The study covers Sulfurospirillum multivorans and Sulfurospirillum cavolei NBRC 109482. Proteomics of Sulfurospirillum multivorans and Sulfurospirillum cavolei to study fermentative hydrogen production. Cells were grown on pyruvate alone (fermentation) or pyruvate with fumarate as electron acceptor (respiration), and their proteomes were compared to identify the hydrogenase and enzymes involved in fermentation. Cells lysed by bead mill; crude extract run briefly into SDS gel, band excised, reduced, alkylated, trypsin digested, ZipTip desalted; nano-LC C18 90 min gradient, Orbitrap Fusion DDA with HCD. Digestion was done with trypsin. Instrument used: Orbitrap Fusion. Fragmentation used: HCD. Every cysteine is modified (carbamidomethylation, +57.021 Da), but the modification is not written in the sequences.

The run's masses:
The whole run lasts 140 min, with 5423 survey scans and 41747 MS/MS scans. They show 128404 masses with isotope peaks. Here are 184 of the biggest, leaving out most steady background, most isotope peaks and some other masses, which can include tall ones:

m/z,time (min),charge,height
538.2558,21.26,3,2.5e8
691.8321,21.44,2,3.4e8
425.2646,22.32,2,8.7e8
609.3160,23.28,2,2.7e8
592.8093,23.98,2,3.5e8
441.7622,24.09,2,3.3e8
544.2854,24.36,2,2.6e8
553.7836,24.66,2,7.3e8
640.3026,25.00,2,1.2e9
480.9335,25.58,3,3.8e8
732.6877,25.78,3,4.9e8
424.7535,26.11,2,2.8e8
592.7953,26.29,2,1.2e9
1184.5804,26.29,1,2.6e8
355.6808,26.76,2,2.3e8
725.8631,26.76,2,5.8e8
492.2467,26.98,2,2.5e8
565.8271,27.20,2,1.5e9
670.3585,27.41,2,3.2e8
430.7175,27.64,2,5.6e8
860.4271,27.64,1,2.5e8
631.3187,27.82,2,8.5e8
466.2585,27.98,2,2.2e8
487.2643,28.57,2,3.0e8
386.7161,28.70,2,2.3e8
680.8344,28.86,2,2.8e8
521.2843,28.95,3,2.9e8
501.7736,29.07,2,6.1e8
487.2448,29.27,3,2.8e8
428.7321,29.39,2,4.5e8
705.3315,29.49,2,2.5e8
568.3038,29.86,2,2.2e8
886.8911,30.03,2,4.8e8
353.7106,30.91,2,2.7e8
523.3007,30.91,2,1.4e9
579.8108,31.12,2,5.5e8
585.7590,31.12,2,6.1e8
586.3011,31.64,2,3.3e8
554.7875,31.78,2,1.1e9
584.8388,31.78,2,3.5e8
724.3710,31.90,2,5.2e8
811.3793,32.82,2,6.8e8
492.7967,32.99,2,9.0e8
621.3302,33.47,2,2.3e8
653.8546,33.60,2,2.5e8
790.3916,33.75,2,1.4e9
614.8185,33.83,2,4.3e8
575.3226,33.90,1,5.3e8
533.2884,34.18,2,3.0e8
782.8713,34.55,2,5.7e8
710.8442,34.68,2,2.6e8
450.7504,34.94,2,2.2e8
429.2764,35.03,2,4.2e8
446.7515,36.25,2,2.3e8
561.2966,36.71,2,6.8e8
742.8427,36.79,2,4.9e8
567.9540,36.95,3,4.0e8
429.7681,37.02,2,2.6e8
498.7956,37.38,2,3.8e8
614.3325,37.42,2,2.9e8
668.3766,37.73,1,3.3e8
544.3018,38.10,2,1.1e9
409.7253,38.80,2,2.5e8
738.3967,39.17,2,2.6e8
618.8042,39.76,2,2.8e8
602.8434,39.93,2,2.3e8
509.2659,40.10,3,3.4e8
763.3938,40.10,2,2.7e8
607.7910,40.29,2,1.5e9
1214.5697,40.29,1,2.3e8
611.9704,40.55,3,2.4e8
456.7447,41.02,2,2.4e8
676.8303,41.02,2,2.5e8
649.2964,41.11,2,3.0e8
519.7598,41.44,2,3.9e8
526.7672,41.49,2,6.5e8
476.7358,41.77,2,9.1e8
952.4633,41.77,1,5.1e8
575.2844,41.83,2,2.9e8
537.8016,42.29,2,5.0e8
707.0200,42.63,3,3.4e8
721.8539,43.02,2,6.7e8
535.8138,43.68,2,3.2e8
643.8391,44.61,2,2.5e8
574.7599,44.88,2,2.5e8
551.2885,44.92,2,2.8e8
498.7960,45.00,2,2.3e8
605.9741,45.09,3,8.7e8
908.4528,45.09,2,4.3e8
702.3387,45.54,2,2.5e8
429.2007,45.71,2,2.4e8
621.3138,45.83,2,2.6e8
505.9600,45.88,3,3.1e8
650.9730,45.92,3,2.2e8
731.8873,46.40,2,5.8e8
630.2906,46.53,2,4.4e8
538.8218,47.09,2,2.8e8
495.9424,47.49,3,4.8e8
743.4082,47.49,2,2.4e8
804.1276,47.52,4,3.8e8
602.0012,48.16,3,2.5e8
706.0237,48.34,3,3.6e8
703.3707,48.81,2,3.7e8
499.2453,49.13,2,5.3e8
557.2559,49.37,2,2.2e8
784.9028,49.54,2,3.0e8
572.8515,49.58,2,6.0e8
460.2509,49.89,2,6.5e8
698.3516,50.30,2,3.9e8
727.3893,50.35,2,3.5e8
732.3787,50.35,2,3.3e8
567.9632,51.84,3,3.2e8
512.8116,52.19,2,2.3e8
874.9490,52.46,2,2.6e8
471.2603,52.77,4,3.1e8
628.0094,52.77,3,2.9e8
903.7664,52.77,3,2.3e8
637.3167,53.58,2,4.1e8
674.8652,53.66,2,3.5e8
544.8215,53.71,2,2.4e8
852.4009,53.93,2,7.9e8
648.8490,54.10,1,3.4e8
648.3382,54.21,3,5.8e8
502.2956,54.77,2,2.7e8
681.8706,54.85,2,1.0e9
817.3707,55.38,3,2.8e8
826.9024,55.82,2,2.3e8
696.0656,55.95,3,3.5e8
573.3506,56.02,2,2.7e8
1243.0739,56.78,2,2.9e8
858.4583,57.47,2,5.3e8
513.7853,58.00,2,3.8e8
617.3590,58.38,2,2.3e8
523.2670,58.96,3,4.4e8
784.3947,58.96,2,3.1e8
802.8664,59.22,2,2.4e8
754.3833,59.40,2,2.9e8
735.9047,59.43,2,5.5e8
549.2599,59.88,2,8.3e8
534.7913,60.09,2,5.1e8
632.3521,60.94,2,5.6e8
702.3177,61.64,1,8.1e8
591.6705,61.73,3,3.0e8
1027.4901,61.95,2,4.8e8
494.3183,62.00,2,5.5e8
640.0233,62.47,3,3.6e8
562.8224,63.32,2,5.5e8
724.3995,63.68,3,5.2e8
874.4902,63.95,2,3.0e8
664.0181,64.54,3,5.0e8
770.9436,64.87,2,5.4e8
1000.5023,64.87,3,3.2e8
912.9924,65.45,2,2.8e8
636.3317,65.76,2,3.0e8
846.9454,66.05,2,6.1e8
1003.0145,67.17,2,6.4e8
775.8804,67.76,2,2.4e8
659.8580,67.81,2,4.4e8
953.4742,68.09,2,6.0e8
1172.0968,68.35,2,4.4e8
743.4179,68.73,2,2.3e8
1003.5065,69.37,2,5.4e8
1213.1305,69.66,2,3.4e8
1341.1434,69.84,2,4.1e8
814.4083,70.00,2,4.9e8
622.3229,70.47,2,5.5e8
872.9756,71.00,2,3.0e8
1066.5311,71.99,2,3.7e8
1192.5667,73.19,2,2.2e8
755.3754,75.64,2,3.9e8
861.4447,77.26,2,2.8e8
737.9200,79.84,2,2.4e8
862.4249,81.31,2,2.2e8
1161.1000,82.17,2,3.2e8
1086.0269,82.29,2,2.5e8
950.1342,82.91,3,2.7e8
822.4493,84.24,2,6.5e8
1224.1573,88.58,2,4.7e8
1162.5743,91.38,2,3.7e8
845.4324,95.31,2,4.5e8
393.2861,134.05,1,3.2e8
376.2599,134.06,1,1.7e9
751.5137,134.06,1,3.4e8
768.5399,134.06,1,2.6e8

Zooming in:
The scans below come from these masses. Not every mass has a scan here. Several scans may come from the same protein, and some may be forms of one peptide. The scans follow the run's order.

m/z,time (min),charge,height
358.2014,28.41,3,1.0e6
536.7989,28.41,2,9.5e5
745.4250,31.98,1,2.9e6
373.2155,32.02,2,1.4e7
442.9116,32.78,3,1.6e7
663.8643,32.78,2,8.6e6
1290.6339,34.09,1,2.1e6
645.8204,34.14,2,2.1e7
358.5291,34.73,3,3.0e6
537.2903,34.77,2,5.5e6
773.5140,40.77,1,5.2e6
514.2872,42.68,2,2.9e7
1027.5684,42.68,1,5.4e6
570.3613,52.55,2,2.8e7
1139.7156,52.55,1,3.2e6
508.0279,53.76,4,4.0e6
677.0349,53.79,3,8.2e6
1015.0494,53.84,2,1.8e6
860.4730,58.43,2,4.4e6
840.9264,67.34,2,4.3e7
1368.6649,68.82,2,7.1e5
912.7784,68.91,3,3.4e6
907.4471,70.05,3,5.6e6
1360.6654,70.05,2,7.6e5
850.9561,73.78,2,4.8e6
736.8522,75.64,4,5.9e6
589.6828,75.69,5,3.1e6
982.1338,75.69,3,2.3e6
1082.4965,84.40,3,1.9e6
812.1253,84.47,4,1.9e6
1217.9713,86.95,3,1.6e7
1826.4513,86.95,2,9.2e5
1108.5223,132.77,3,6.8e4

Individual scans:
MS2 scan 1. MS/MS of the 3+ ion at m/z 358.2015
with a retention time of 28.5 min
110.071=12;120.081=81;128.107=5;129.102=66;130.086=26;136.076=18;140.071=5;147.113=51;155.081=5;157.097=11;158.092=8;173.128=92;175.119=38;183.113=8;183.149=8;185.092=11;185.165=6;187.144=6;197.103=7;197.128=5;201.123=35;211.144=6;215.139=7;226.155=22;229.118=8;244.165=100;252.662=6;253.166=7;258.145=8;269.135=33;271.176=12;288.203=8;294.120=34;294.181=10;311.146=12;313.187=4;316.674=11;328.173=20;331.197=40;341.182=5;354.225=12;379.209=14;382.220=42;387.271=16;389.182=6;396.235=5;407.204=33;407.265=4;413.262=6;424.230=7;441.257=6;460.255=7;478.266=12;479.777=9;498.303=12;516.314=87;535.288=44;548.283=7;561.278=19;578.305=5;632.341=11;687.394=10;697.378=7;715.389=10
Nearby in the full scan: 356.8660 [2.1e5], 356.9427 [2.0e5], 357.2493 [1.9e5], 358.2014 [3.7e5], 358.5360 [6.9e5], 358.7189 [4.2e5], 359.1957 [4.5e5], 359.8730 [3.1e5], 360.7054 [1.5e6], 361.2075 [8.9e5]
ID: NGRLPGFSPK
Probability correct: 99%
Source protein: RNA helicase (SMUL_2938, A0AA86APR5)
Fragment matches:
mz,ion
147.113,y1+
244.165,y2+
331.197,y3+
478.266,y4+
535.288,y5+
632.341,y6+
316.674,y6++
479.777,y9++
328.173,b3+
441.257,b4+
129.102,y1-H2O+
130.086,y1-NH3+
226.155,y2-H2O+
313.187,y3-H2O+
157.097,y3-H2O++
460.255,y4-H2O+
311.146,b3-NH3+
424.230,b4-NH3+
578.305,b6-NH3+
413.262,a4+
389.182,PGFS internal
120.081,imm. F

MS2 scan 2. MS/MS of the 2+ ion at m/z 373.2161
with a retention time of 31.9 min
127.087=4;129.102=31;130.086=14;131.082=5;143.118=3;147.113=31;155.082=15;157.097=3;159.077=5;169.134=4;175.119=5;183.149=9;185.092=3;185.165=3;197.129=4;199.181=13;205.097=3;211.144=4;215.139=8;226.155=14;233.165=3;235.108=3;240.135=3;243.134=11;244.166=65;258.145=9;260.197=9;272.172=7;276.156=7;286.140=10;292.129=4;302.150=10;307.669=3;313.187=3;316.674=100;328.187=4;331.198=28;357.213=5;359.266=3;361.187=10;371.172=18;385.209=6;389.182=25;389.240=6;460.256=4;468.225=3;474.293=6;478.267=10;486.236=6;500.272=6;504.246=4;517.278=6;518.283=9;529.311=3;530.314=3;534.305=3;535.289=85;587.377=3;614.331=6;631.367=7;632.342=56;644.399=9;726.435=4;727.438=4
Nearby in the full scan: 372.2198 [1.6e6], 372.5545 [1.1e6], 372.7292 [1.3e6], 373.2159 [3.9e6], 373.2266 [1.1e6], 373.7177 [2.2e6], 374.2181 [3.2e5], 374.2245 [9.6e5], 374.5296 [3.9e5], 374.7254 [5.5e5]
Relative to scan 1, this peptide measures about 327.17 Da lighter. The peaks in common include that scan's y1+, y2+, y3+, y4+, y5+, y6+ and y6++.
ID: LPGFSPK
Probability correct: 95%
Source protein: RNA helicase (SMUL_2938, A0AA86APR5)
Fragment matches:
mz,ion
147.113,y1+
244.166,y2+
331.198,y3+
478.267,y4+
535.289,y5+
632.342,y6+
316.674,y6++
211.144,b2+
129.102,y1-H2O+
130.086,y1-NH3+
226.155,y2-H2O+
313.187,y3-H2O+
460.256,y4-H2O+
517.278,y5-H2O+
614.331,y6-H2O+
307.669,y6-H2O++
183.149,a2+
127.087,PG-CO internal
155.082,PG internal
157.097,SP-CO internal
185.092,SP internal
205.097,GF internal
235.108,FS internal
292.129,GFS internal
302.150,PGF internal
389.182,PGFS internal
486.236,PGFSP internal
Another precursor seems to contribute: TGLDVIK (2+), giving b2+ 159.077, y2+ 260.197, y3+ 359.266, y4+ 474.293, y5+ 587.377, y6+ 644.399

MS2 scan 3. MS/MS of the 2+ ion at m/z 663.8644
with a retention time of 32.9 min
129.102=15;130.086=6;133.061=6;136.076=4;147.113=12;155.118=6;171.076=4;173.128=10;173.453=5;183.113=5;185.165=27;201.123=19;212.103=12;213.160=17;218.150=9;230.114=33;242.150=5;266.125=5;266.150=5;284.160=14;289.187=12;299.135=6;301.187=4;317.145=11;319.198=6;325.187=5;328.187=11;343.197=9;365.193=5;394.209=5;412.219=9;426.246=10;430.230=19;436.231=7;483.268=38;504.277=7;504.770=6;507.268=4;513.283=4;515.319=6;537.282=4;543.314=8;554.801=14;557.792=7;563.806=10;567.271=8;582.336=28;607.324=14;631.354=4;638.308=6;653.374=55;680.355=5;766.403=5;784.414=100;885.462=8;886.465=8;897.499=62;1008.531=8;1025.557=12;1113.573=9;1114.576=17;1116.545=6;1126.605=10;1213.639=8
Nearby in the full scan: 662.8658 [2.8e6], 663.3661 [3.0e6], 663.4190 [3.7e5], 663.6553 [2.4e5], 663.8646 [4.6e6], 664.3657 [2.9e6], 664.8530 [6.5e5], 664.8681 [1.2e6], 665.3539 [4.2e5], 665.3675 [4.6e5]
ID: LSTQLMAVGHAAK
Probability correct: 99%
Source protein: RNA helicase (SMUL_2938, A0AA86APR5)
Fragment matches:
mz,ion
147.113,y1+
218.150,y2+
289.187,y3+
426.246,y4+
483.268,y5+
582.336,y6+
653.374,y7+
784.414,y8+
897.499,y9+
1025.557,y10+
513.283,y10++
1126.605,y11+
563.806,y11++
1213.639,y12+
607.324,y12++
201.123,b2+
430.230,b4+
543.314,b5+
129.102,y1-H2O+
130.086,y1-NH3+
1008.531,y10-NH3+
504.770,y10-NH3++
554.801,y11-H2O++
183.113,b2-H2O+
284.160,b3-H2O+
412.219,b4-H2O+
173.128,a2+
515.319,a5+
212.103,TQ-H2O internal
230.114,TQ internal
242.150,QL internal
266.125,GHA internal
299.135,STQ-H2O internal
317.145,STQ internal
325.187,TQL-H2O internal
343.197,TQL internal
365.193,AVGH internal

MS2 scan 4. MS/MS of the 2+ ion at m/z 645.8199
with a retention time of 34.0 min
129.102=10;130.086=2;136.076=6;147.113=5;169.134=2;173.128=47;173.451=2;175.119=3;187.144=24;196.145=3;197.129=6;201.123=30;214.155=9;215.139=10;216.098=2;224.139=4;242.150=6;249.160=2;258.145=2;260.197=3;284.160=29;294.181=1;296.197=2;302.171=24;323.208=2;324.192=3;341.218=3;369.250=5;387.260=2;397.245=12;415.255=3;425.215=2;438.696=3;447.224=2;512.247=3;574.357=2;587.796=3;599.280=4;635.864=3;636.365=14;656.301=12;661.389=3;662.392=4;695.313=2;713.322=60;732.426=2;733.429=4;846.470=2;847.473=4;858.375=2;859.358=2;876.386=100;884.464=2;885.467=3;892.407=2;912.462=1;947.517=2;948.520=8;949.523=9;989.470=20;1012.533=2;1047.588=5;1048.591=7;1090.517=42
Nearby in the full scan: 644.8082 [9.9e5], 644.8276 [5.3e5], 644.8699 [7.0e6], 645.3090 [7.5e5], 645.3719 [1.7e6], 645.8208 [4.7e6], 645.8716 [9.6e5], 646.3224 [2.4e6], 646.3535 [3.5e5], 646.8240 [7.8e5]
ID: TVTIYGGSSYSR
Probability correct: 99%
Source protein: RNA helicase (SMUL_2938, A0AA86APR5)
Fragment matches:
mz,ion
175.119,y1+
425.215,y3+
512.247,y4+
599.280,y5+
656.301,y6+
713.322,y7+
876.386,y8+
438.696,y8++
989.470,y9+
1090.517,y10+
201.123,b2+
302.171,b3+
415.255,b4+
695.313,y7-H2O+
858.375,y8-H2O+
859.358,y8-NH3+
284.160,b3-H2O+
397.245,b4-H2O+
173.128,a2+
387.260,a4+
187.144,TI-CO internal
197.129,TI-H2O internal
215.139,TI internal
136.076,imm. Y

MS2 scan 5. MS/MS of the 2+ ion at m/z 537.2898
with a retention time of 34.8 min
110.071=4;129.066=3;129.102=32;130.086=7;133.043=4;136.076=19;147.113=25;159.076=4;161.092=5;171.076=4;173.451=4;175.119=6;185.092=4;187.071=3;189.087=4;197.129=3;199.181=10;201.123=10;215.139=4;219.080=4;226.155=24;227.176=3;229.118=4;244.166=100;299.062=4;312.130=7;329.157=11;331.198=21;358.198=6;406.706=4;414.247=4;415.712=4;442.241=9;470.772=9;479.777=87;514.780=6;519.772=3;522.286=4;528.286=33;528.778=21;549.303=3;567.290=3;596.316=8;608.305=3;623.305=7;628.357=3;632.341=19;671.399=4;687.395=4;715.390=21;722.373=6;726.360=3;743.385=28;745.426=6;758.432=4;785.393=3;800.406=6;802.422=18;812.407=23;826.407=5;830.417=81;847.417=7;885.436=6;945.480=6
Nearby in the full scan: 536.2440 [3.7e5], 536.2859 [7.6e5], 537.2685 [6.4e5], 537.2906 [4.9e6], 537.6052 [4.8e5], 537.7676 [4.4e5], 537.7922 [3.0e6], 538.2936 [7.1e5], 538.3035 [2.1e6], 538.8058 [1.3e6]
Compared with scan 1, this peptide measures about 0.98 Da heavier. Shared peaks include scan 1's y1+, y2+, y3+, y6+ and y9++. Moved by the same mass: scan 1's b3+ to 329.157, b4+ to 442.241.
ID: N[Deamidated]GRLPGFSPK
Probability correct: 99%
Source protein: RNA helicase (SMUL_2938, A0AA86APR5)
Fragment matches:
mz,ion
147.113,y1+
244.166,y2+
331.198,y3+
632.341,y6+
745.426,y7+
479.777,y9++
329.157,b3+
442.241,b4+
596.316,b6+
743.385,b7+
830.417,b8+
415.712,b8++
129.102,y1-H2O+
130.086,y1-NH3+
226.155,y2-H2O+
470.772,y9-H2O++
312.130,b3-NH3+
726.360,b7-NH3+
812.407,b8-H2O+
406.706,b8-H2O++
414.247,a4+
715.390,a7+
802.422,a8+
528.286,prec-H2O++
528.778,prec-NH3++
185.092,SP internal

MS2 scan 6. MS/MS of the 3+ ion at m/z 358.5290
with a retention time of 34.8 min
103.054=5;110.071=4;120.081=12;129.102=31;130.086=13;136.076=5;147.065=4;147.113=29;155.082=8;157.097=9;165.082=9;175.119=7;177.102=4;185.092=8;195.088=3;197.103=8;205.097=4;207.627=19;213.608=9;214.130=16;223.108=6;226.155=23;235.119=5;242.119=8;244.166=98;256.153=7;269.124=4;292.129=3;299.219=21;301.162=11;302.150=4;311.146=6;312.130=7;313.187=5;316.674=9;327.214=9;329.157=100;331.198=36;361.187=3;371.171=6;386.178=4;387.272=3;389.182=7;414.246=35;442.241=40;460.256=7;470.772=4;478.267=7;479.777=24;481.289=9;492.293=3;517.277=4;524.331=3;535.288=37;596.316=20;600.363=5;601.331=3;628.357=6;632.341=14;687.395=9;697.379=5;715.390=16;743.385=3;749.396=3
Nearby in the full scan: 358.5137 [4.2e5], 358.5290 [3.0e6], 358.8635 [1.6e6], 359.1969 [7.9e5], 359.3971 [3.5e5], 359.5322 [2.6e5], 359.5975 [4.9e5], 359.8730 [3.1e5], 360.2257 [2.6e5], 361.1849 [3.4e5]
Same neutral mass as scan 5, at another charge and at about the same time. Shared peaks include scan 5's b4+, b6+, b7+, y1+, y2+, y3+, y6+ and y9++.
ID: N[Deamidated]GRLPGFSPK
Probability correct: 99%
Source protein: RNA helicase (SMUL_2938, A0AA86APR5)
Fragment matches:
mz,ion
147.113,y1+
244.166,y2+
331.198,y3+
478.267,y4+
535.288,y5+
632.341,y6+
316.674,y6++
479.777,y9++
329.157,b3+
165.082,b3++
442.241,b4+
596.316,b6+
743.385,b7+
129.102,y1-H2O+
130.086,y1-NH3+
226.155,y2-H2O+
313.187,y3-H2O+
157.097,y3-H2O++
460.256,y4-H2O+
517.277,y5-H2O+
470.772,y9-H2O++
311.146,b3-H2O+
312.130,b3-NH3+
301.162,a3+
414.246,a4+
715.390,a7+
155.082,PG internal
177.102,GF-CO internal
185.092,SP internal
205.097,GF internal
214.130,GR internal
292.129,GFS internal
302.150,PGF internal
327.214,GRL internal
389.182,PGFS internal
120.081,imm. F

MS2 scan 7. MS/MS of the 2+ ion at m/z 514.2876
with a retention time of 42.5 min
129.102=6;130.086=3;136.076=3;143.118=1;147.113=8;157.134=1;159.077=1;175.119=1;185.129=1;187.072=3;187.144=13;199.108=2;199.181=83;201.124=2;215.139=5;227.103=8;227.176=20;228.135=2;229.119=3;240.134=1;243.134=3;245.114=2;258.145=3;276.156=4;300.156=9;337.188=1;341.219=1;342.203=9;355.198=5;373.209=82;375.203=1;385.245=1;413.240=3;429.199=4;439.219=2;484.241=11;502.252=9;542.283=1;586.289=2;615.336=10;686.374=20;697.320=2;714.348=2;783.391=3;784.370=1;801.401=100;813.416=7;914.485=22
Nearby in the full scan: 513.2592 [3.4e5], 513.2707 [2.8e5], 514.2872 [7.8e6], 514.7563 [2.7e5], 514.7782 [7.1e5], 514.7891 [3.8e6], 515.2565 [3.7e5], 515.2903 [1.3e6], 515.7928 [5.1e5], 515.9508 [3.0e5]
ID: LLDALEPEK
Probability correct: 99%
Source protein: RNA helicase (SMUL_2938, A0AA86APR5)
Fragment matches:
mz,ion
147.113,y1+
276.156,y2+
373.209,y3+
502.252,y4+
615.336,y5+
686.374,y6+
801.401,y7+
914.485,y8+
227.176,b2+
342.203,b3+
413.240,b4+
129.102,y1-H2O+
130.086,y1-NH3+
258.145,y2-H2O+
355.198,y3-H2O+
484.241,y4-H2O+
783.391,y7-H2O+
784.370,y7-NH3+
199.181,a2+
385.245,a4+
157.134,AL-CO internal
159.077,DA-CO internal
185.129,AL internal
187.072,DA internal
199.108,EP-CO internal
201.124,LD-CO internal
215.139,LE-CO internal
227.103,EP internal
229.119,LD internal
243.134,LE internal
300.156,LDA internal
429.199,DALE internal

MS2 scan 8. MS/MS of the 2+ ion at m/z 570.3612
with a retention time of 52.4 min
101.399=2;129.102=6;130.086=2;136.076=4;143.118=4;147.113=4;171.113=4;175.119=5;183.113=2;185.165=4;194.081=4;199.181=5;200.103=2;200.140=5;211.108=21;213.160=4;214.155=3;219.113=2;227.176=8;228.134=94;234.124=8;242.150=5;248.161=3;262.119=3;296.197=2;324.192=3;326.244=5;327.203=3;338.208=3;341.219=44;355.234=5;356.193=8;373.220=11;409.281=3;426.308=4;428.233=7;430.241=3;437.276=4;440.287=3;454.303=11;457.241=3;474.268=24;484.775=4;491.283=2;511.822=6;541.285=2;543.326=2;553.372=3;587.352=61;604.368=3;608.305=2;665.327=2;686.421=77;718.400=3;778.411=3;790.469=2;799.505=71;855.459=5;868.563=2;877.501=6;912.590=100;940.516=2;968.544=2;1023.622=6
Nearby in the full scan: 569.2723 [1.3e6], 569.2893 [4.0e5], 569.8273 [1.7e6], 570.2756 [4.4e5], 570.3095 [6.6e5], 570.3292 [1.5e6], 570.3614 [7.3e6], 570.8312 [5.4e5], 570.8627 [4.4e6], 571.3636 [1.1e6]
ID: VQLLVITPTR
Probability correct: 99%
Source protein: RNA helicase (SMUL_2938, A0AA86APR5)
Fragment matches:
mz,ion
175.119,y1+
373.220,y3+
474.268,y4+
587.352,y5+
686.421,y6+
799.505,y7+
912.590,y8+
228.134,b2+
341.219,b3+
454.303,b4+
553.372,b5+
356.193,y3-NH3+
457.241,y4-NH3+
1023.622,y9-NH3+
511.822,y9-H2O++
211.108,b2-NH3+
324.192,b3-NH3+
437.276,b4-NH3+
200.140,a2+
426.308,a4+
185.165,LV-CO internal
199.181,LL-CO internal
213.160,LV internal
214.155,QL-CO internal
227.176,LL internal
242.150,QL internal
326.244,LLV internal
355.234,QLL internal

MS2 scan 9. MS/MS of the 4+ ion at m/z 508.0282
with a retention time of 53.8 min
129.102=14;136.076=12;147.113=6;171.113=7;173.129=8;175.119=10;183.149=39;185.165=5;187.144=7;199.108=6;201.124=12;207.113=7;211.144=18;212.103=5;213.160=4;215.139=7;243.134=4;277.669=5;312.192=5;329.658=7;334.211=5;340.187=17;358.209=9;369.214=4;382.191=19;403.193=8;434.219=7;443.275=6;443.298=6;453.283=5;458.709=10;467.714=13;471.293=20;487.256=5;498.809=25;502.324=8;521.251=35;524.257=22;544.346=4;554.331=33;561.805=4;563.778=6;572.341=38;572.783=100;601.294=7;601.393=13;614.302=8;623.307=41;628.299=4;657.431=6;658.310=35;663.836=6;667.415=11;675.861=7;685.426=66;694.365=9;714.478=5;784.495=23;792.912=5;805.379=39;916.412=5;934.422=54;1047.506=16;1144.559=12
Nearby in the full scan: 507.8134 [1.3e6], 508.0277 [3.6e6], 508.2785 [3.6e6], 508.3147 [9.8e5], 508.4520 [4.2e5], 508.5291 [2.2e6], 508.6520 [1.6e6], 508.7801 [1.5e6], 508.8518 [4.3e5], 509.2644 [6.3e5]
ID: KGTAITLVTPIEFHSMQR
Probability correct: 99%
Source protein: RNA helicase (SMUL_2938, A0AA86APR5)
Fragment matches:
mz,ion
175.119,y1+
434.219,y3+
521.251,y4+
658.310,y5+
329.658,y5++
805.379,y6+
403.193,y6++
934.422,y7+
467.714,y7++
1047.506,y8+
524.257,y8++
1144.559,y9+
572.783,y9++
382.191,y9+++
623.307,y10++
358.209,b4+
471.293,b5+
572.341,b6+
685.426,b7+
784.495,b8+
443.275,b9++
916.412,y7-H2O+
458.709,y7-H2O++
563.778,y9-H2O++
614.302,y10-H2O++
663.836,y11-H2O++
453.283,b5-H2O+
554.331,b6-H2O+
277.669,b6-H2O++
667.415,b7-H2O+
334.211,b7-H2O++
443.298,a5+
544.346,a6+
657.431,a7+
171.113,TP-CO internal
173.129,VT-CO internal
183.149,PI-CO internal
185.165,LV-CO internal
187.144,IT-CO internal
199.108,TP internal
201.124,VT internal
211.144,PI internal
213.160,LV internal
215.139,IT internal
243.134,IE internal
312.192,TPI internal
340.187,PIE internal
487.256,PIEF internal

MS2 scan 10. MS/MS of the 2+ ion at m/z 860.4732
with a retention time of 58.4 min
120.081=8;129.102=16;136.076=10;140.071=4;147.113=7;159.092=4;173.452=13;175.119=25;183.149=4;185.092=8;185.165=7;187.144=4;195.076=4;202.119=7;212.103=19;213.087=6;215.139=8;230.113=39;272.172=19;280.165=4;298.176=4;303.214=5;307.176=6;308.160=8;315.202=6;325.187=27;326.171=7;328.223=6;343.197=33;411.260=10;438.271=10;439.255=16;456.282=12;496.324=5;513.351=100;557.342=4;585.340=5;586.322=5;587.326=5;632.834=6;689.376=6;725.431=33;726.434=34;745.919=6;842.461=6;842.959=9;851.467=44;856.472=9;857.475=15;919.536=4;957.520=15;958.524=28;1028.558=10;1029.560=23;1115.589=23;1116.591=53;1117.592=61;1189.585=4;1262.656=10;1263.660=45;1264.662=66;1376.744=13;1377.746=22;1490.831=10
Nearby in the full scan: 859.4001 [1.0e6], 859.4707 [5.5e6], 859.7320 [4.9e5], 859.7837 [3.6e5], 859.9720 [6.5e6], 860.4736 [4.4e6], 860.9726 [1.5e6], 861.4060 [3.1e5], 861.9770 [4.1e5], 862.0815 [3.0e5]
ID: QTLLFSATMPDPIKR with an M+2 precursor
Probability correct: 99%
Source protein: RNA helicase (SMUL_2938, A0AA86APR5)
Fragment matches:
mz,ion
175.119,y1+
303.214,y2+
513.351,y4+
725.431,y6+
856.472,y7+
957.520,y8+
1028.558,y9+
1115.589,y10+
1262.656,y11+
230.113,b2+
343.197,b3+
456.282,b4+
496.324,y4-NH3+
212.103,b2-H2O+
213.087,b2-NH3+
325.187,b3-H2O+
326.171,b3-NH3+
438.271,b4-H2O+
439.255,b4-NH3+
585.340,b5-H2O+
586.322,b5-NH3+
202.119,a2+
315.202,a3+
187.144,TL-CO internal
215.139,TL internal
328.223,TLL internal
120.081,imm. F
587.326,b5-NH3+ iso1
726.434,y6+ iso1
857.475,y7+ iso1
958.524,y8+ iso1
1029.560,y9+ iso1
1116.591,y10+ iso1
1117.592,y10+ iso2
1263.660,y11+ iso1
1264.662,y11+ iso2

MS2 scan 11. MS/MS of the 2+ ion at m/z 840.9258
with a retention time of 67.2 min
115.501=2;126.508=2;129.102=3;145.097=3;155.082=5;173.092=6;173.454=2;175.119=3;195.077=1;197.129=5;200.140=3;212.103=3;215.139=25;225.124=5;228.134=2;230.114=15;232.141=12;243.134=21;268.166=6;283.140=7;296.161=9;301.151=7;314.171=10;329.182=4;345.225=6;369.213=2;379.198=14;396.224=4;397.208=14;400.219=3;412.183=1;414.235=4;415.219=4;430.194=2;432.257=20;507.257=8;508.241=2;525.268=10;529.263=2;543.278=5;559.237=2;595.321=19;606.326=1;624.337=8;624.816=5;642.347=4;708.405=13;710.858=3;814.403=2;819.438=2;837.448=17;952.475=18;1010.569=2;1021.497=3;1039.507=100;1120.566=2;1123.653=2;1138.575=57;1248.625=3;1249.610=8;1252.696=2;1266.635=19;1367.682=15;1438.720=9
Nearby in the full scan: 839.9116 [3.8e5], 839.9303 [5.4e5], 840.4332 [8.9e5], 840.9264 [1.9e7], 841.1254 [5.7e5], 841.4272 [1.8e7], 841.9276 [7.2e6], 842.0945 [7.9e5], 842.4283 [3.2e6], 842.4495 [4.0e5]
ID: ELATQVSDELYSLGR
Probability correct: 99%
Source protein: RNA helicase (SMUL_2938, A0AA86APR5)
Fragment matches:
mz,ion
175.119,y1+
232.141,y2+
345.225,y3+
432.257,y4+
595.321,y5+
708.405,y6+
837.448,y7+
952.475,y8+
1039.507,y9+
1138.575,y10+
1266.635,y11+
1367.682,y12+
1438.720,y13+
243.134,b2+
314.171,b3+
415.219,b4+
543.278,b5+
642.347,b6+
819.438,y7-H2O+
1021.497,y9-H2O+
1120.566,y10-H2O+
1248.625,y11-H2O+
624.816,y11-H2O++
710.858,y13-H2O++
225.124,b2-H2O+
296.161,b3-H2O+
397.208,b4-H2O+
525.268,b5-H2O+
624.337,b6-H2O+
215.139,a2+
145.097,AT-CO internal
155.082,AT-H2O internal
173.092,AT internal
200.140,QV-CO internal
212.103,TQ-H2O internal
228.134,QV internal
230.114,TQ internal
283.140,ATQ-H2O internal
301.151,ATQ internal
329.182,TQV internal
400.219,ATQV internal
414.235,LATQ internal
430.194,QVSD internal

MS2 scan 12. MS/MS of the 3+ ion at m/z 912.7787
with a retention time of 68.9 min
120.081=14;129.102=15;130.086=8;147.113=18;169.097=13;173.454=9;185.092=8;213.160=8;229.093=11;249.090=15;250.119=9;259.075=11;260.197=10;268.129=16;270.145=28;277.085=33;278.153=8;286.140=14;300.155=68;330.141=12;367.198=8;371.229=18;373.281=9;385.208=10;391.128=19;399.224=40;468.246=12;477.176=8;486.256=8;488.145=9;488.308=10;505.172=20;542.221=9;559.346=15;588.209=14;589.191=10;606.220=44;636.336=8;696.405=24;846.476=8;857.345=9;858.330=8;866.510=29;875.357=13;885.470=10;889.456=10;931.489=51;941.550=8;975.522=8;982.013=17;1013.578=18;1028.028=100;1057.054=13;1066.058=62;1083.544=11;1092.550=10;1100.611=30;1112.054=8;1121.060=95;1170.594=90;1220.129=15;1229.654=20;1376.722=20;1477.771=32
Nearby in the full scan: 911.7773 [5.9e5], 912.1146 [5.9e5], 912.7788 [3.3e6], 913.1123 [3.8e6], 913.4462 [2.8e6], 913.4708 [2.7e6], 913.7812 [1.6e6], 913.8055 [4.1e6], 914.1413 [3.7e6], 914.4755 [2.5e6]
ID: M[Oxidation]ENNTPATPSTVTFESFGLHADILK
Probability correct: 99%
Source protein: RNA helicase (SMUL_2938, A0AA86APR5)
Fragment matches:
mz,ion
147.113,y1+
260.197,y2+
373.281,y3+
488.308,y4+
559.346,y5+
696.405,y6+
866.510,y8+
1013.578,y9+
1100.611,y10+
1229.654,y11+
1376.722,y12+
1477.771,y13+
931.489,y17++
982.013,y18++
1066.058,y20++
277.085,b2+
391.128,b3+
505.172,b4+
606.220,b5+
875.357,b8+
129.102,y1-H2O+
130.086,y1-NH3+
1057.054,y20-H2O++
259.075,b2-H2O+
488.145,b4-NH3+
542.221,b5-CH4SO+
588.209,b5-H2O+
589.191,b5-NH3+
857.345,b8-H2O+
858.330,b8-NH3+
249.090,a2+
477.176,a4+
169.097,PA internal
185.092,PS internal
229.093,NN internal
268.129,TPS-H2O internal
270.145,TPA internal
286.140,TPS internal
330.141,NNT internal
367.198,PATP internal
385.208,PSTV internal
486.256,PSTVT internal
120.081,imm. F
Another precursor seems to contribute: ADLVVGEPSFSKFEEKEGGLELVMK (3+), giving y2+ 278.153, b3+ 300.155, b4+ 399.224, y8+ 846.476, y9+ 975.522

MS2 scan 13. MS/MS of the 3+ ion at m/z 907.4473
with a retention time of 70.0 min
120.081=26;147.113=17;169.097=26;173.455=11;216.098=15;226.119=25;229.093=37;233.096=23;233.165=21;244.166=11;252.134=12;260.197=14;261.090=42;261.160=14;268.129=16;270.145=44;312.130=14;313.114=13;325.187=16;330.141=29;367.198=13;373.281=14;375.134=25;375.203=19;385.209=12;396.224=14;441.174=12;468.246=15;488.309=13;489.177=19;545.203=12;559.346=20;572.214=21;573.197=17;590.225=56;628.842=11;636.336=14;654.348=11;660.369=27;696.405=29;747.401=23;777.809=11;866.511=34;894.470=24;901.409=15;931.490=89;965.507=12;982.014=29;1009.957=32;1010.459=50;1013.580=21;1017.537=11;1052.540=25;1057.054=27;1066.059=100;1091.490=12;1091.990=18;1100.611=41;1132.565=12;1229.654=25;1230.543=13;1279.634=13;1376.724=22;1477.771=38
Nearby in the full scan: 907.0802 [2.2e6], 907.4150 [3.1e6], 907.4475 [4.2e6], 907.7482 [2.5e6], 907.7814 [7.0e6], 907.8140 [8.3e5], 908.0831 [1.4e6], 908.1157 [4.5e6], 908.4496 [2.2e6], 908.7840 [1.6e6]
Compared with scan 12, this peptide measures about 15.99 Da lighter. Recurring here: that scan's y9+, y10+, y11+, y12+, y13+, y17++, y18++ and y20++. Shifted by that mass: that scan's b2+ to 261.090, b3+ to 375.134, b4+ to 489.177, b5+ to 590.225.
ID: MENNTPATPSTVTFESFGLHADILK
Probability correct: 99%
Source protein: RNA helicase (SMUL_2938, A0AA86APR5)
Fragment matches:
mz,ion
147.113,y1+
260.197,y2+
373.281,y3+
488.309,y4+
559.346,y5+
696.405,y6+
866.511,y8+
1013.580,y9+
1100.611,y10+
1229.654,y11+
1376.724,y12+
1477.771,y13+
931.490,y17++
982.014,y18++
1017.537,y19++
1066.059,y20++
261.090,b2+
375.134,b3+
489.177,b4+
590.225,b5+
1057.054,y20-H2O++
572.214,b5-H2O+
573.197,b5-NH3+
233.096,a2+
169.097,PA internal
216.098,NT internal
229.093,NN internal
252.134,TPA-H2O internal
270.145,TPA internal
312.130,NNT-H2O internal
330.141,NNT internal
367.198,PATP internal
385.209,PSTV internal
120.081,imm. F

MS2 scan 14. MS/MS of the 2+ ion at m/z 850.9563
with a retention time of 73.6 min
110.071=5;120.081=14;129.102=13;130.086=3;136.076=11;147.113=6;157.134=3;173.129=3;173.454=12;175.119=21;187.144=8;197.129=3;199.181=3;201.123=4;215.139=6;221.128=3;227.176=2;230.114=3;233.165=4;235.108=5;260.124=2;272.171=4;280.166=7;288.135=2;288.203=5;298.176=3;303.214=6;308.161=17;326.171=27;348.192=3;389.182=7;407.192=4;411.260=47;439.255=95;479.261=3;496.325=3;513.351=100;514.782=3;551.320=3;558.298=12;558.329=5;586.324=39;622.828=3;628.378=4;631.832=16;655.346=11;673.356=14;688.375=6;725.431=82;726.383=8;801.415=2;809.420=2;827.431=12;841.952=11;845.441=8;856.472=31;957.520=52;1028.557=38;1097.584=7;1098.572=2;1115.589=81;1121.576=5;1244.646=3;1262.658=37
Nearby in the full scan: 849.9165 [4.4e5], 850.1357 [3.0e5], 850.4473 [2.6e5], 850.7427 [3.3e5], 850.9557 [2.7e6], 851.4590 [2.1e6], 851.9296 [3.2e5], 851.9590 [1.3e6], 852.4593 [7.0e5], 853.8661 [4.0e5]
ID: [Gln->pyro-Glu]-QTLLFSATMPDPIKR
Probability correct: 99%
Source protein: RNA helicase (SMUL_2938, A0AA86APR5)
Fragment matches:
mz,ion
175.119,y1+
303.214,y2+
513.351,y4+
628.378,y5+
725.431,y6+
856.472,y7+
957.520,y8+
479.261,y8++
1028.557,y9+
514.782,y9++
1115.589,y10+
558.298,y10++
1262.658,y11+
631.832,y11++
688.375,y12++
326.171,b3+
439.255,b4+
586.324,b5+
673.356,b6+
845.441,b8+
496.325,y4-NH3+
1097.584,y10-H2O+
1098.572,y10-NH3+
1244.646,y11-H2O+
622.828,y11-H2O++
308.161,b3-H2O+
655.346,b6-H2O+
726.383,b7-H2O+
827.431,b8-H2O+
298.176,a3+
411.260,a4+
558.329,a5+
841.952,prec-H2O++
187.144,TL-CO internal
197.129,TL-H2O internal
199.181,LL-CO internal
215.139,TL internal
227.176,LL internal
235.108,FS internal
260.124,SAT internal
348.192,LFS internal
407.192,FSAT internal
551.320,PDPIK internal
120.081,imm. F

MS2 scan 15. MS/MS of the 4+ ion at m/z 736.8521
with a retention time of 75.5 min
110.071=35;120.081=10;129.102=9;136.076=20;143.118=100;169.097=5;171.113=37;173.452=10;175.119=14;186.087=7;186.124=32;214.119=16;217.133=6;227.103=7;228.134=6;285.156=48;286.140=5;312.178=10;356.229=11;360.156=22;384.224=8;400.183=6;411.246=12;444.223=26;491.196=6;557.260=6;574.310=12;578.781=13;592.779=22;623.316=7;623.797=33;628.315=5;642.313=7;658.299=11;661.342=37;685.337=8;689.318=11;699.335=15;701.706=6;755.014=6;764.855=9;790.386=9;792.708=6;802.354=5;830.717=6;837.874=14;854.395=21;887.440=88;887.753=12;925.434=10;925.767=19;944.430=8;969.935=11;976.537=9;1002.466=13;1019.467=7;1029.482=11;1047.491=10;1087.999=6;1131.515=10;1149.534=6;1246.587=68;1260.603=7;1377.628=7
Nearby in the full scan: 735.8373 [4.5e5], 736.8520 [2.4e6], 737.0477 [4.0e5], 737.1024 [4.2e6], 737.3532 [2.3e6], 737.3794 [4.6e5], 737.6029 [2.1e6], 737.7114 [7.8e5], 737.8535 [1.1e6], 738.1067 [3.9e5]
ID: GLNVADISHVFNYHMPFDPESYVHR
Probability correct: 99%
Source protein: RNA helicase (SMUL_2938, A0AA86APR5)
Fragment matches:
mz,ion
175.119,y1+
312.178,y2+
411.246,y3+
574.310,y4+
661.342,y5+
790.386,y6+
887.440,y7+
444.223,y7++
1002.466,y8+
1149.534,y9+
1246.587,y10+
623.797,y10++
1377.628,y11+
689.318,y11++
969.935,y15++
1019.467,y16++
1087.999,y17++
1131.515,y18++
830.717,y20+++
854.395,y21+++
925.434,y23+++
171.113,b2+
285.156,b3+
384.224,b4+
1029.482,b18++
143.118,a2+
356.229,a4+
186.124,NV-CO internal
214.119,NV internal
227.103,PE internal
228.134,LN internal
286.140,VAD internal
360.156,PFD internal
400.183,NVAD internal
491.196,MPFD internal
110.071,imm. H
120.081,imm. F
136.076,imm. Y
925.767,y23+++ iso1

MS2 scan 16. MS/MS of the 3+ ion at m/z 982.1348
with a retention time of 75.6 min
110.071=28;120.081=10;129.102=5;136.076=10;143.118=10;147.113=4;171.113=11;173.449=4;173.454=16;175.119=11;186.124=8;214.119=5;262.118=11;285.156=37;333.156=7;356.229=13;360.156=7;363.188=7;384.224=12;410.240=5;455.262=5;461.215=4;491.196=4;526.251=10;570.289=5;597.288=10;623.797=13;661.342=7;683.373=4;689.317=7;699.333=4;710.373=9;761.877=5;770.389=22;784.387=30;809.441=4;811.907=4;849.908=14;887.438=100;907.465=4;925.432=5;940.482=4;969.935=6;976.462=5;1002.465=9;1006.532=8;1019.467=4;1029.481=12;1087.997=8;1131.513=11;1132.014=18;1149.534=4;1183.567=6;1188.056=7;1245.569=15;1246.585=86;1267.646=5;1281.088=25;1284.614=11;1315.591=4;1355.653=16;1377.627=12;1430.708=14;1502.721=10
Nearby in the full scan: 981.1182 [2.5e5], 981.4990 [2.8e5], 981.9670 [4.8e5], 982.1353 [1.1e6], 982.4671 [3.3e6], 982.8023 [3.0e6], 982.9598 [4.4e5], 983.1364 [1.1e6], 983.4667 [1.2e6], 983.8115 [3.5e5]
The same neutral mass as scan 15, in a different charge state and at about the same time. Shared peaks include that scan's y10++, y11+, y11++, y15++, y16++, y17++, y18++ and y23+++.
ID: GLNVADISHVFNYHMPFDPESYVHR
Probability correct: 99%
Source protein: RNA helicase (SMUL_2938, A0AA86APR5)
Fragment matches:
mz,ion
175.119,y1+
661.342,y5+
887.438,y7+
1002.465,y8+
1149.534,y9+
1246.585,y10+
623.797,y10++
1377.627,y11+
689.317,y11++
969.935,y15++
1019.467,y16++
1087.997,y17++
1131.513,y18++
1188.056,y19++
1245.569,y20++
1281.088,y21++
925.432,y23+++
171.113,b2+
285.156,b3+
384.224,b4+
455.262,b5+
570.289,b6+
683.373,b7+
907.465,b9+
1006.532,b10+
1267.646,b12+
1430.708,b13+
784.387,b14++
849.908,b15++
1029.481,b18++
143.118,a2+
356.229,a4+
976.462,prec-NH3+++
186.124,NV-CO internal
214.119,NV internal
262.118,FN internal
360.156,PFD internal
491.196,MPFD internal
110.071,imm. H
120.081,imm. F
136.076,imm. Y
1132.014,y18++ iso1

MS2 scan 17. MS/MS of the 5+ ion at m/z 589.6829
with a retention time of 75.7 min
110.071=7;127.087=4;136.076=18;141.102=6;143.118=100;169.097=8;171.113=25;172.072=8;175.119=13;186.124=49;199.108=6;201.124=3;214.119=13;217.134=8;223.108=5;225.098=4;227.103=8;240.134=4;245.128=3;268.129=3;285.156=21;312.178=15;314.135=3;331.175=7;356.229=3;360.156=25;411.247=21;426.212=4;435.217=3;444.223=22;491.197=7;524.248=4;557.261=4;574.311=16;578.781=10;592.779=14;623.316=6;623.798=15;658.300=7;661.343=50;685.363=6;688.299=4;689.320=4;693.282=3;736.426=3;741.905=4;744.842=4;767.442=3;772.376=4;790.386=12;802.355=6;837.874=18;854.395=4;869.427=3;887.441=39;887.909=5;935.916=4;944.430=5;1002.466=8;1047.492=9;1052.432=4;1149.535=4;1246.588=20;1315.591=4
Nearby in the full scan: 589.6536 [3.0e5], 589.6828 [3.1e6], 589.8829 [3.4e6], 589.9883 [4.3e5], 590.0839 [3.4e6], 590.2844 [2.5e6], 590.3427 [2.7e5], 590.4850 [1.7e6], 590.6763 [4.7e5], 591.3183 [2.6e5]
Same neutral mass as scan 15, in a different charge state and at about the same time. Recurring here: that scan's y7+, y7++, y8+, y9+, y10+, y10++, y11++ and y21+++.
ID: GLNVADISHVFNYHMPFDPESYVHR
Probability correct: 99%
Source protein: RNA helicase (SMUL_2938, A0AA86APR5)
Fragment matches:
mz,ion
175.119,y1+
312.178,y2+
411.247,y3+
574.311,y4+
661.343,y5+
331.175,y5++
790.386,y6+
887.441,y7+
444.223,y7++
1002.466,y8+
1149.535,y9+
1246.588,y10+
623.798,y10++
689.320,y11++
854.395,y21+++
171.113,b2+
285.156,b3+
772.376,y6-H2O+
869.427,y7-H2O+
435.217,y7-H2O++
268.129,b3-NH3+
143.118,a2+
186.124,NV-CO internal
199.108,PE-CO internal
201.124,IS internal
214.119,NV internal
217.134,PF-CO internal
225.098,SH internal
227.103,PE internal
245.128,PF internal
314.135,PES internal
360.156,PFD internal
491.197,MPFD internal
524.248,VFNY internal
110.071,imm. H
136.076,imm. Y

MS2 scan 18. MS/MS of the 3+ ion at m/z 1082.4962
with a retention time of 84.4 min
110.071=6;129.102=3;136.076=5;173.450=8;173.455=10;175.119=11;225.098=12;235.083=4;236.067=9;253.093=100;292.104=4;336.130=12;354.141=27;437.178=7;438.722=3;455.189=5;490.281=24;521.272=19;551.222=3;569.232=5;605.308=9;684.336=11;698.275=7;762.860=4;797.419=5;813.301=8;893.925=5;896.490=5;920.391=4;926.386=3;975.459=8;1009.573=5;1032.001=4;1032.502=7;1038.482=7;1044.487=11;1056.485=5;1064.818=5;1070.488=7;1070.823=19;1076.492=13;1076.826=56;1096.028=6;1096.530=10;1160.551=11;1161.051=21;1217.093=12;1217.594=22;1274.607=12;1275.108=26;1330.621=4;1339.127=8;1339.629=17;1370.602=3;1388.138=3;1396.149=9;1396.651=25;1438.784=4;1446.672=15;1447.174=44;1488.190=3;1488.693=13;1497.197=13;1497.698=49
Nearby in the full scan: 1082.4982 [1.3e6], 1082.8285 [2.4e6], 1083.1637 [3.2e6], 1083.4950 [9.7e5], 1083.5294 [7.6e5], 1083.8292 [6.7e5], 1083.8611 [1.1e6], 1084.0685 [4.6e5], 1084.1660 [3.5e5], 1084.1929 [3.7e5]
ID: DHTTNEDIEQLYYVINEYERDDAMIR
Probability correct: 99%
Source protein: RNA helicase (SMUL_2938, A0AA86APR5)
Fragment matches:
mz,ion
175.119,y1+
490.281,y4+
605.308,y5+
438.722,y7++
762.860,y12++
893.925,y14++
975.459,y15++
1032.001,y16++
1096.028,y17++
1160.551,y18++
1217.093,y19++
1274.607,y20++
1339.127,y21++
1396.149,y22++
1446.672,y23++
1497.197,y24++
253.093,b2+
354.141,b3+
455.189,b4+
569.232,b5+
698.275,b6+
813.301,b7+
926.386,b8+
1330.621,y21-NH3++
1488.190,y24-H2O++
1488.693,y24-NH3++
235.083,b2-H2O+
336.130,b3-H2O+
437.178,b4-H2O+
551.222,b5-H2O+
225.098,a2+
1076.492,prec-H2O+++
1076.826,prec-NH3+++
110.071,imm. H
136.076,imm. Y
1032.502,y16++ iso1
1096.530,y17++ iso1
1161.051,y18++ iso1
1217.594,y19++ iso1
1275.108,y20++ iso1
1339.629,y21++ iso1
1396.651,y22++ iso1
1447.174,y23++ iso1

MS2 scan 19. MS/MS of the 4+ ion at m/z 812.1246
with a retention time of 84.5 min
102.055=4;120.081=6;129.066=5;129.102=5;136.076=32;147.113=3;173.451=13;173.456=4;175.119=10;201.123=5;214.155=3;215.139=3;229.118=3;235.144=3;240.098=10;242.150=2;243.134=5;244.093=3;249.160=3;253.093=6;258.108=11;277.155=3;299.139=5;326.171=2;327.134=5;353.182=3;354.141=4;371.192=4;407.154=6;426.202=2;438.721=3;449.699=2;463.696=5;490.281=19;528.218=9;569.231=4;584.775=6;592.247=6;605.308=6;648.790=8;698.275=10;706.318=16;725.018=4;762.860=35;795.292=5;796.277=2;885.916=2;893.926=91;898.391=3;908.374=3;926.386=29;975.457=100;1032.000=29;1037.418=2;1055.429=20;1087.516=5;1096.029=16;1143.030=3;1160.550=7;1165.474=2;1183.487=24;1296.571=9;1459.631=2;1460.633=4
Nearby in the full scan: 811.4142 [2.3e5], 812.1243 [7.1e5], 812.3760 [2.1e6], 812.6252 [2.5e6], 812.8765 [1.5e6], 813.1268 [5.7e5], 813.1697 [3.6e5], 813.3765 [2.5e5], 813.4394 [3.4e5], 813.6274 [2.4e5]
The same neutral mass as scan 18, in a different charge state and at about the same time. Recurring here: scan 18's y5+, y7++, y12++, y14++, y15++, y16++, y17++ and y18++.
ID: DHTTNEDIEQLYYVINEYERDDAMIR
Probability correct: 99%
Source protein: RNA helicase (SMUL_2938, A0AA86APR5)
Fragment matches:
mz,ion
175.119,y1+
490.281,y4+
605.308,y5+
438.721,y7++
584.775,y9++
706.318,y11++
762.860,y12++
893.926,y14++
975.457,y15++
1032.000,y16++
1096.029,y17++
1160.550,y18++
253.093,b2+
354.141,b3+
569.231,b5+
698.275,b6+
407.154,b7++
926.386,b8+
463.696,b8++
1055.429,b9+
528.218,b9++
1183.487,b10+
592.247,b10++
1296.571,b11+
648.790,b11++
1459.631,b12+
1087.516,y17-NH3++
795.292,b7-H2O+
796.277,b7-NH3+
908.374,b8-H2O+
1037.418,b9-H2O+
1165.474,b10-H2O+
898.391,a8+
201.123,DI-CO internal
214.155,QL-CO internal
215.139,IE-CO internal
229.118,DI internal
240.098,EQ-H2O internal
242.150,QL internal
243.134,IE internal
244.093,NE internal
249.160,LY-CO internal
258.108,EQ internal
277.155,LY internal
299.139,YY-CO internal
327.134,YY internal
353.182,IEQ-H2O internal
371.192,IEQ internal
426.202,YYV internal
102.055,imm. E
136.076,imm. Y

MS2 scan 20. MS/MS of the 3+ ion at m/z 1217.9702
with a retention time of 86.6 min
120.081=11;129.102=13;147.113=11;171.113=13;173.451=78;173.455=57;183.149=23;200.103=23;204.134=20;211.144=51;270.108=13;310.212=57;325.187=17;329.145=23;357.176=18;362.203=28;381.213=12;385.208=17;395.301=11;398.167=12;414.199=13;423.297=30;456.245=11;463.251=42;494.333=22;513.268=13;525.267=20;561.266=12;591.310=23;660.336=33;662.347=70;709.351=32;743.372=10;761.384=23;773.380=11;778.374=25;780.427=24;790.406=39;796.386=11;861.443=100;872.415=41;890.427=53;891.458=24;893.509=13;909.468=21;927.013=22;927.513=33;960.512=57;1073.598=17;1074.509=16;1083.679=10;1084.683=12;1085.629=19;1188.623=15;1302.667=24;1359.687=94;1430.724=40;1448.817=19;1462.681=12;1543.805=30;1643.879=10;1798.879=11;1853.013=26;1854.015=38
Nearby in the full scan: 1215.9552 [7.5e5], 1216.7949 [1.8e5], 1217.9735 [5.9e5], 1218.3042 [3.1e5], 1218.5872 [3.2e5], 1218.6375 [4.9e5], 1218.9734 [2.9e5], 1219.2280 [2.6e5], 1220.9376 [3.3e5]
ID: AVVDAGFTEPSPVQAESIPLVLAGNDIVAQAQTGTGK with an M+1 precursor
Probability correct: 99%
Source protein: RNA helicase (SMUL_2938, A0AA86APR5)
Fragment matches:
mz,ion
147.113,y1+
204.134,y2+
362.203,y4+
463.251,y5+
591.310,y6+
662.347,y7+
790.406,y8+
861.443,y9+
960.512,y10+
1073.598,y11+
1188.623,y12+
1302.667,y13+
1359.687,y14+
1430.724,y15+
1543.805,y16+
1853.013,y19+
927.013,y19++
171.113,b2+
385.208,b4+
456.245,b5+
513.268,b6+
660.336,b7+
761.384,b8+
890.427,b9+
1074.509,b11+
1798.879,b18+
129.102,y1-H2O+
773.380,y8-NH3+
743.372,b8-H2O+
872.415,b9-H2O+
183.149,IP-CO internal
200.103,QA internal
211.144,IP internal
310.212,PLV internal
325.187,PVQ internal
329.145,QAE internal
381.213,PSPV internal
423.297,IPLV internal
494.333,PLVLA internal
525.267,PVQAE internal
120.081,imm. F
927.513,y19++ iso1
1854.015,y19+ iso1

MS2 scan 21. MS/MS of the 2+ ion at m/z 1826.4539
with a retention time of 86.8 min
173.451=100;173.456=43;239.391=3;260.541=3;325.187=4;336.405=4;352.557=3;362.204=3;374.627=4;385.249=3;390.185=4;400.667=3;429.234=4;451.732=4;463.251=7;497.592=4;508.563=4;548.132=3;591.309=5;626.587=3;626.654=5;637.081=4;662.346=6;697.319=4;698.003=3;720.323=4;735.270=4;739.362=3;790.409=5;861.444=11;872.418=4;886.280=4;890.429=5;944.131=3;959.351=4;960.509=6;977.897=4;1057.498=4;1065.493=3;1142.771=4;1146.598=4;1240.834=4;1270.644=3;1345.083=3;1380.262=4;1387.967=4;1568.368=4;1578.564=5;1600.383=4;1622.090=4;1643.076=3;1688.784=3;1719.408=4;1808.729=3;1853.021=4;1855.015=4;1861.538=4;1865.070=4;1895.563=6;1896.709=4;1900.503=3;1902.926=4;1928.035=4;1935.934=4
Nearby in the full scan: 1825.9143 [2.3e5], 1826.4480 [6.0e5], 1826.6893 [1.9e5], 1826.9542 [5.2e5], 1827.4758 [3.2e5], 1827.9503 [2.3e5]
ID: AVVDAGFTEPSPVQAESIPLVLAGNDIVAQAQTGTGK with an M+1 precursor
Probability correct: 90%
Source protein: RNA helicase (SMUL_2938, A0AA86APR5)
Fragment matches:
mz,ion
362.204,y4+
463.251,y5+
591.309,y6+
662.346,y7+
790.409,y8+
861.444,y9+
960.509,y10+
1853.021,y19+
890.429,b9+
1270.644,b13+
872.418,b9-H2O+

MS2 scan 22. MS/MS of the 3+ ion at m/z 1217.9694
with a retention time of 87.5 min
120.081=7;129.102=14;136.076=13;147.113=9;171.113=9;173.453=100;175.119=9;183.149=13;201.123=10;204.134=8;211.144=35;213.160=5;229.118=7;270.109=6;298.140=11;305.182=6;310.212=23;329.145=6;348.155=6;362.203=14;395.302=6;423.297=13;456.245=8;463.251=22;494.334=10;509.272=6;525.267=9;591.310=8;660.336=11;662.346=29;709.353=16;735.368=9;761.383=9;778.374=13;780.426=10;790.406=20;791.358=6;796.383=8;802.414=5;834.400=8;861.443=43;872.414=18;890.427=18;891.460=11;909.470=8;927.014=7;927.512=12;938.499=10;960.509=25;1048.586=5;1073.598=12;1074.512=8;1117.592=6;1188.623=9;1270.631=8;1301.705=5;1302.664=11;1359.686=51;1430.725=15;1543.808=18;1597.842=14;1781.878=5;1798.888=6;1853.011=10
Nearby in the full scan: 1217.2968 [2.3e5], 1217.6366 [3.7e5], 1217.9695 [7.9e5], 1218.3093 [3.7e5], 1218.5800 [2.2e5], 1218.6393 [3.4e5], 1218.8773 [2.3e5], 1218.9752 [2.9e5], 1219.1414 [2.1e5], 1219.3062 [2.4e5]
ID: AVVDAGFTEPSPVQAESIPLVLAGNDIVAQAQTGTGK with an M+1 precursor
Probability correct: 99%
Source protein: RNA helicase (SMUL_2938, A0AA86APR5)
Fragment matches:
mz,ion
147.113,y1+
204.134,y2+
305.182,y3+
362.203,y4+
463.251,y5+
591.310,y6+
662.346,y7+
790.406,y8+
861.443,y9+
960.509,y10+
1073.598,y11+
1188.623,y12+
1302.664,y13+
1359.686,y14+
1430.725,y15+
1543.808,y16+
1853.011,y19+
927.014,y19++
171.113,b2+
456.245,b5+
660.336,b7+
761.383,b8+
890.427,b9+
1074.512,b11+
1270.631,b13+
1798.888,b18+
129.102,y1-H2O+
872.414,b9-H2O+
183.149,IP-CO internal
201.123,SI internal
211.144,IP internal
213.160,LV internal
229.118,DI internal
310.212,PLV internal
329.145,QAE internal
423.297,IPLV internal
494.334,PLVLA internal
509.272,PSPVQ internal
525.267,PVQAE internal
120.081,imm. F
927.512,y19++ iso1

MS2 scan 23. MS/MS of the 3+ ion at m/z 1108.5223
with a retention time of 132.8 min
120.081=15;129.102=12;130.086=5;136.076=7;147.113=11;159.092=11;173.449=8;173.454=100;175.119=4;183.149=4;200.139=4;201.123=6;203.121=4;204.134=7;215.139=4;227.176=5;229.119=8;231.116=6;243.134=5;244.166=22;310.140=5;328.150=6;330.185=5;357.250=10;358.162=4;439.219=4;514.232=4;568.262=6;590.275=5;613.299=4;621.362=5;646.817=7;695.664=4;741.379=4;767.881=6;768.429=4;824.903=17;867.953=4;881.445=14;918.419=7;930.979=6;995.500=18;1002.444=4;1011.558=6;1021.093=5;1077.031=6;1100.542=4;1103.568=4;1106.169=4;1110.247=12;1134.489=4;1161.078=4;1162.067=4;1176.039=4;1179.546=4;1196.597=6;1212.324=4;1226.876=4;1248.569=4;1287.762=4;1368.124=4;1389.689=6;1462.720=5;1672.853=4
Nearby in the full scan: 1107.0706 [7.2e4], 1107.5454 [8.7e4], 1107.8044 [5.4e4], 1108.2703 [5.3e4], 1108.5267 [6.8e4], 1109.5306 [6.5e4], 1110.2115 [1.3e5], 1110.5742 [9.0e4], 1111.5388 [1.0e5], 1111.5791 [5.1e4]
ID: MVVLDEADEMLDM[Oxidation]GFLEDIEEIFTYLPK with an M+2 precursor
Probability correct: 50%
Not ruled out: MVVLDEADEM[Oxidation]LDMGFLEDIEEIFTYLPK with an M+2 precursor [40%]
Source protein: RNA helicase (SMUL_2938, A0AA86APR5)
Fragment matches under the best match:
mz,ion
147.113,y1+
244.166,y2+
357.250,y3+
621.362,y5+
768.429,y6+
231.116,b2+
330.185,b3+
1002.444,b9+
129.102,y1-H2O+
130.086,y1-NH3+
203.121,a2+
120.081,imm. F
136.076,imm. Y

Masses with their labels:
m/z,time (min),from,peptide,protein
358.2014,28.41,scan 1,NGRLPGFSPK,RNA helicase (A0AA86APR5)
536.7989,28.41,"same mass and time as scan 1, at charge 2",NGRLPGFSPK,RNA helicase (A0AA86APR5)
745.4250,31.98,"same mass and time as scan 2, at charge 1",LPGFSPK,RNA helicase (A0AA86APR5)
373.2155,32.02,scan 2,LPGFSPK,RNA helicase (A0AA86APR5)
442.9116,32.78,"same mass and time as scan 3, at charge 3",LSTQLMAVGHAAK,RNA helicase (A0AA86APR5)
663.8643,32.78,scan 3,LSTQLMAVGHAAK,RNA helicase (A0AA86APR5)
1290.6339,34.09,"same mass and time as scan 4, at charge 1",TVTIYGGSSYSR,RNA helicase (A0AA86APR5)
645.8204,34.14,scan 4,TVTIYGGSSYSR,RNA helicase (A0AA86APR5)
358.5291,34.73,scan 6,N[Deamidated]GRLPGFSPK,RNA helicase (A0AA86APR5)
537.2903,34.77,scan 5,N[Deamidated]GRLPGFSPK,RNA helicase (A0AA86APR5)
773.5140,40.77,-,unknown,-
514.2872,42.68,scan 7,LLDALEPEK,RNA helicase (A0AA86APR5)
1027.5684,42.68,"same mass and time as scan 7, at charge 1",LLDALEPEK,RNA helicase (A0AA86APR5)
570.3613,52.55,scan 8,VQLLVITPTR,RNA helicase (A0AA86APR5)
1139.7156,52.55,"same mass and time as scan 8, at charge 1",VQLLVITPTR,RNA helicase (A0AA86APR5)
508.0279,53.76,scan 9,KGTAITLVTPIEFHSMQR,RNA helicase (A0AA86APR5)
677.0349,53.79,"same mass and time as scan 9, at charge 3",KGTAITLVTPIEFHSMQR,RNA helicase (A0AA86APR5)
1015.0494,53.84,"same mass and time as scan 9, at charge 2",KGTAITLVTPIEFHSMQR,RNA helicase (A0AA86APR5)
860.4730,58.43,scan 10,QTLLFSATMPDPIKR with an M+2 precursor,RNA helicase (A0AA86APR5)
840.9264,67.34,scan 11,ELATQVSDELYSLGR,RNA helicase (A0AA86APR5)
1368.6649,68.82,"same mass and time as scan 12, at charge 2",M[Oxidation]ENNTPATPSTVTFESFGLHADILK,RNA helicase (A0AA86APR5)
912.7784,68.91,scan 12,M[Oxidation]ENNTPATPSTVTFESFGLHADILK,RNA helicase (A0AA86APR5)
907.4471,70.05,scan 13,MENNTPATPSTVTFESFGLHADILK,RNA helicase (A0AA86APR5)
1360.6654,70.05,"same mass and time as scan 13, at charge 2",MENNTPATPSTVTFESFGLHADILK,RNA helicase (A0AA86APR5)
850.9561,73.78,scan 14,[Gln->pyro-Glu]-QTLLFSATMPDPIKR,RNA helicase (A0AA86APR5)
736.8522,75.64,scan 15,GLNVADISHVFNYHMPFDPESYVHR,RNA helicase (A0AA86APR5)
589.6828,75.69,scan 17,GLNVADISHVFNYHMPFDPESYVHR,RNA helicase (A0AA86APR5)
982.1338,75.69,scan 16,GLNVADISHVFNYHMPFDPESYVHR,RNA helicase (A0AA86APR5)
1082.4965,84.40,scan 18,DHTTNEDIEQLYYVINEYERDDAMIR,RNA helicase (A0AA86APR5)
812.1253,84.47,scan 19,DHTTNEDIEQLYYVINEYERDDAMIR,RNA helicase (A0AA86APR5)
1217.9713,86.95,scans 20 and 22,AVVDAGFTEPSPVQAESIPLVLAGNDIVAQAQTGTGK with an M+1 precursor,RNA helicase (A0AA86APR5)
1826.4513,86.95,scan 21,AVVDAGFTEPSPVQAESIPLVLAGNDIVAQAQTGTGK with an M+1 precursor,RNA helicase (A0AA86APR5)
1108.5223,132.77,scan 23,MVVLDEADEMLDM[Oxidation]GFLEDIEEIFTYLPK with an M+2 precursor (site uncertain),RNA helicase (A0AA86APR5)

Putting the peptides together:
- Scans 1, 2, 3, 4, 5, 6, 7, 8, 9, 10, 11, 12, 13, 14, 15, 16, 17, 18, 19, 20, 21, 22 and 23: 14 peptides of RNA helicase (SMUL_2938, A0AA86APR5). These scans cover residues 1-62, 81-105, 111-122, 147-184, 187-201, 219-253, 267-279, 314-338 and 348-365 of its 611 residues.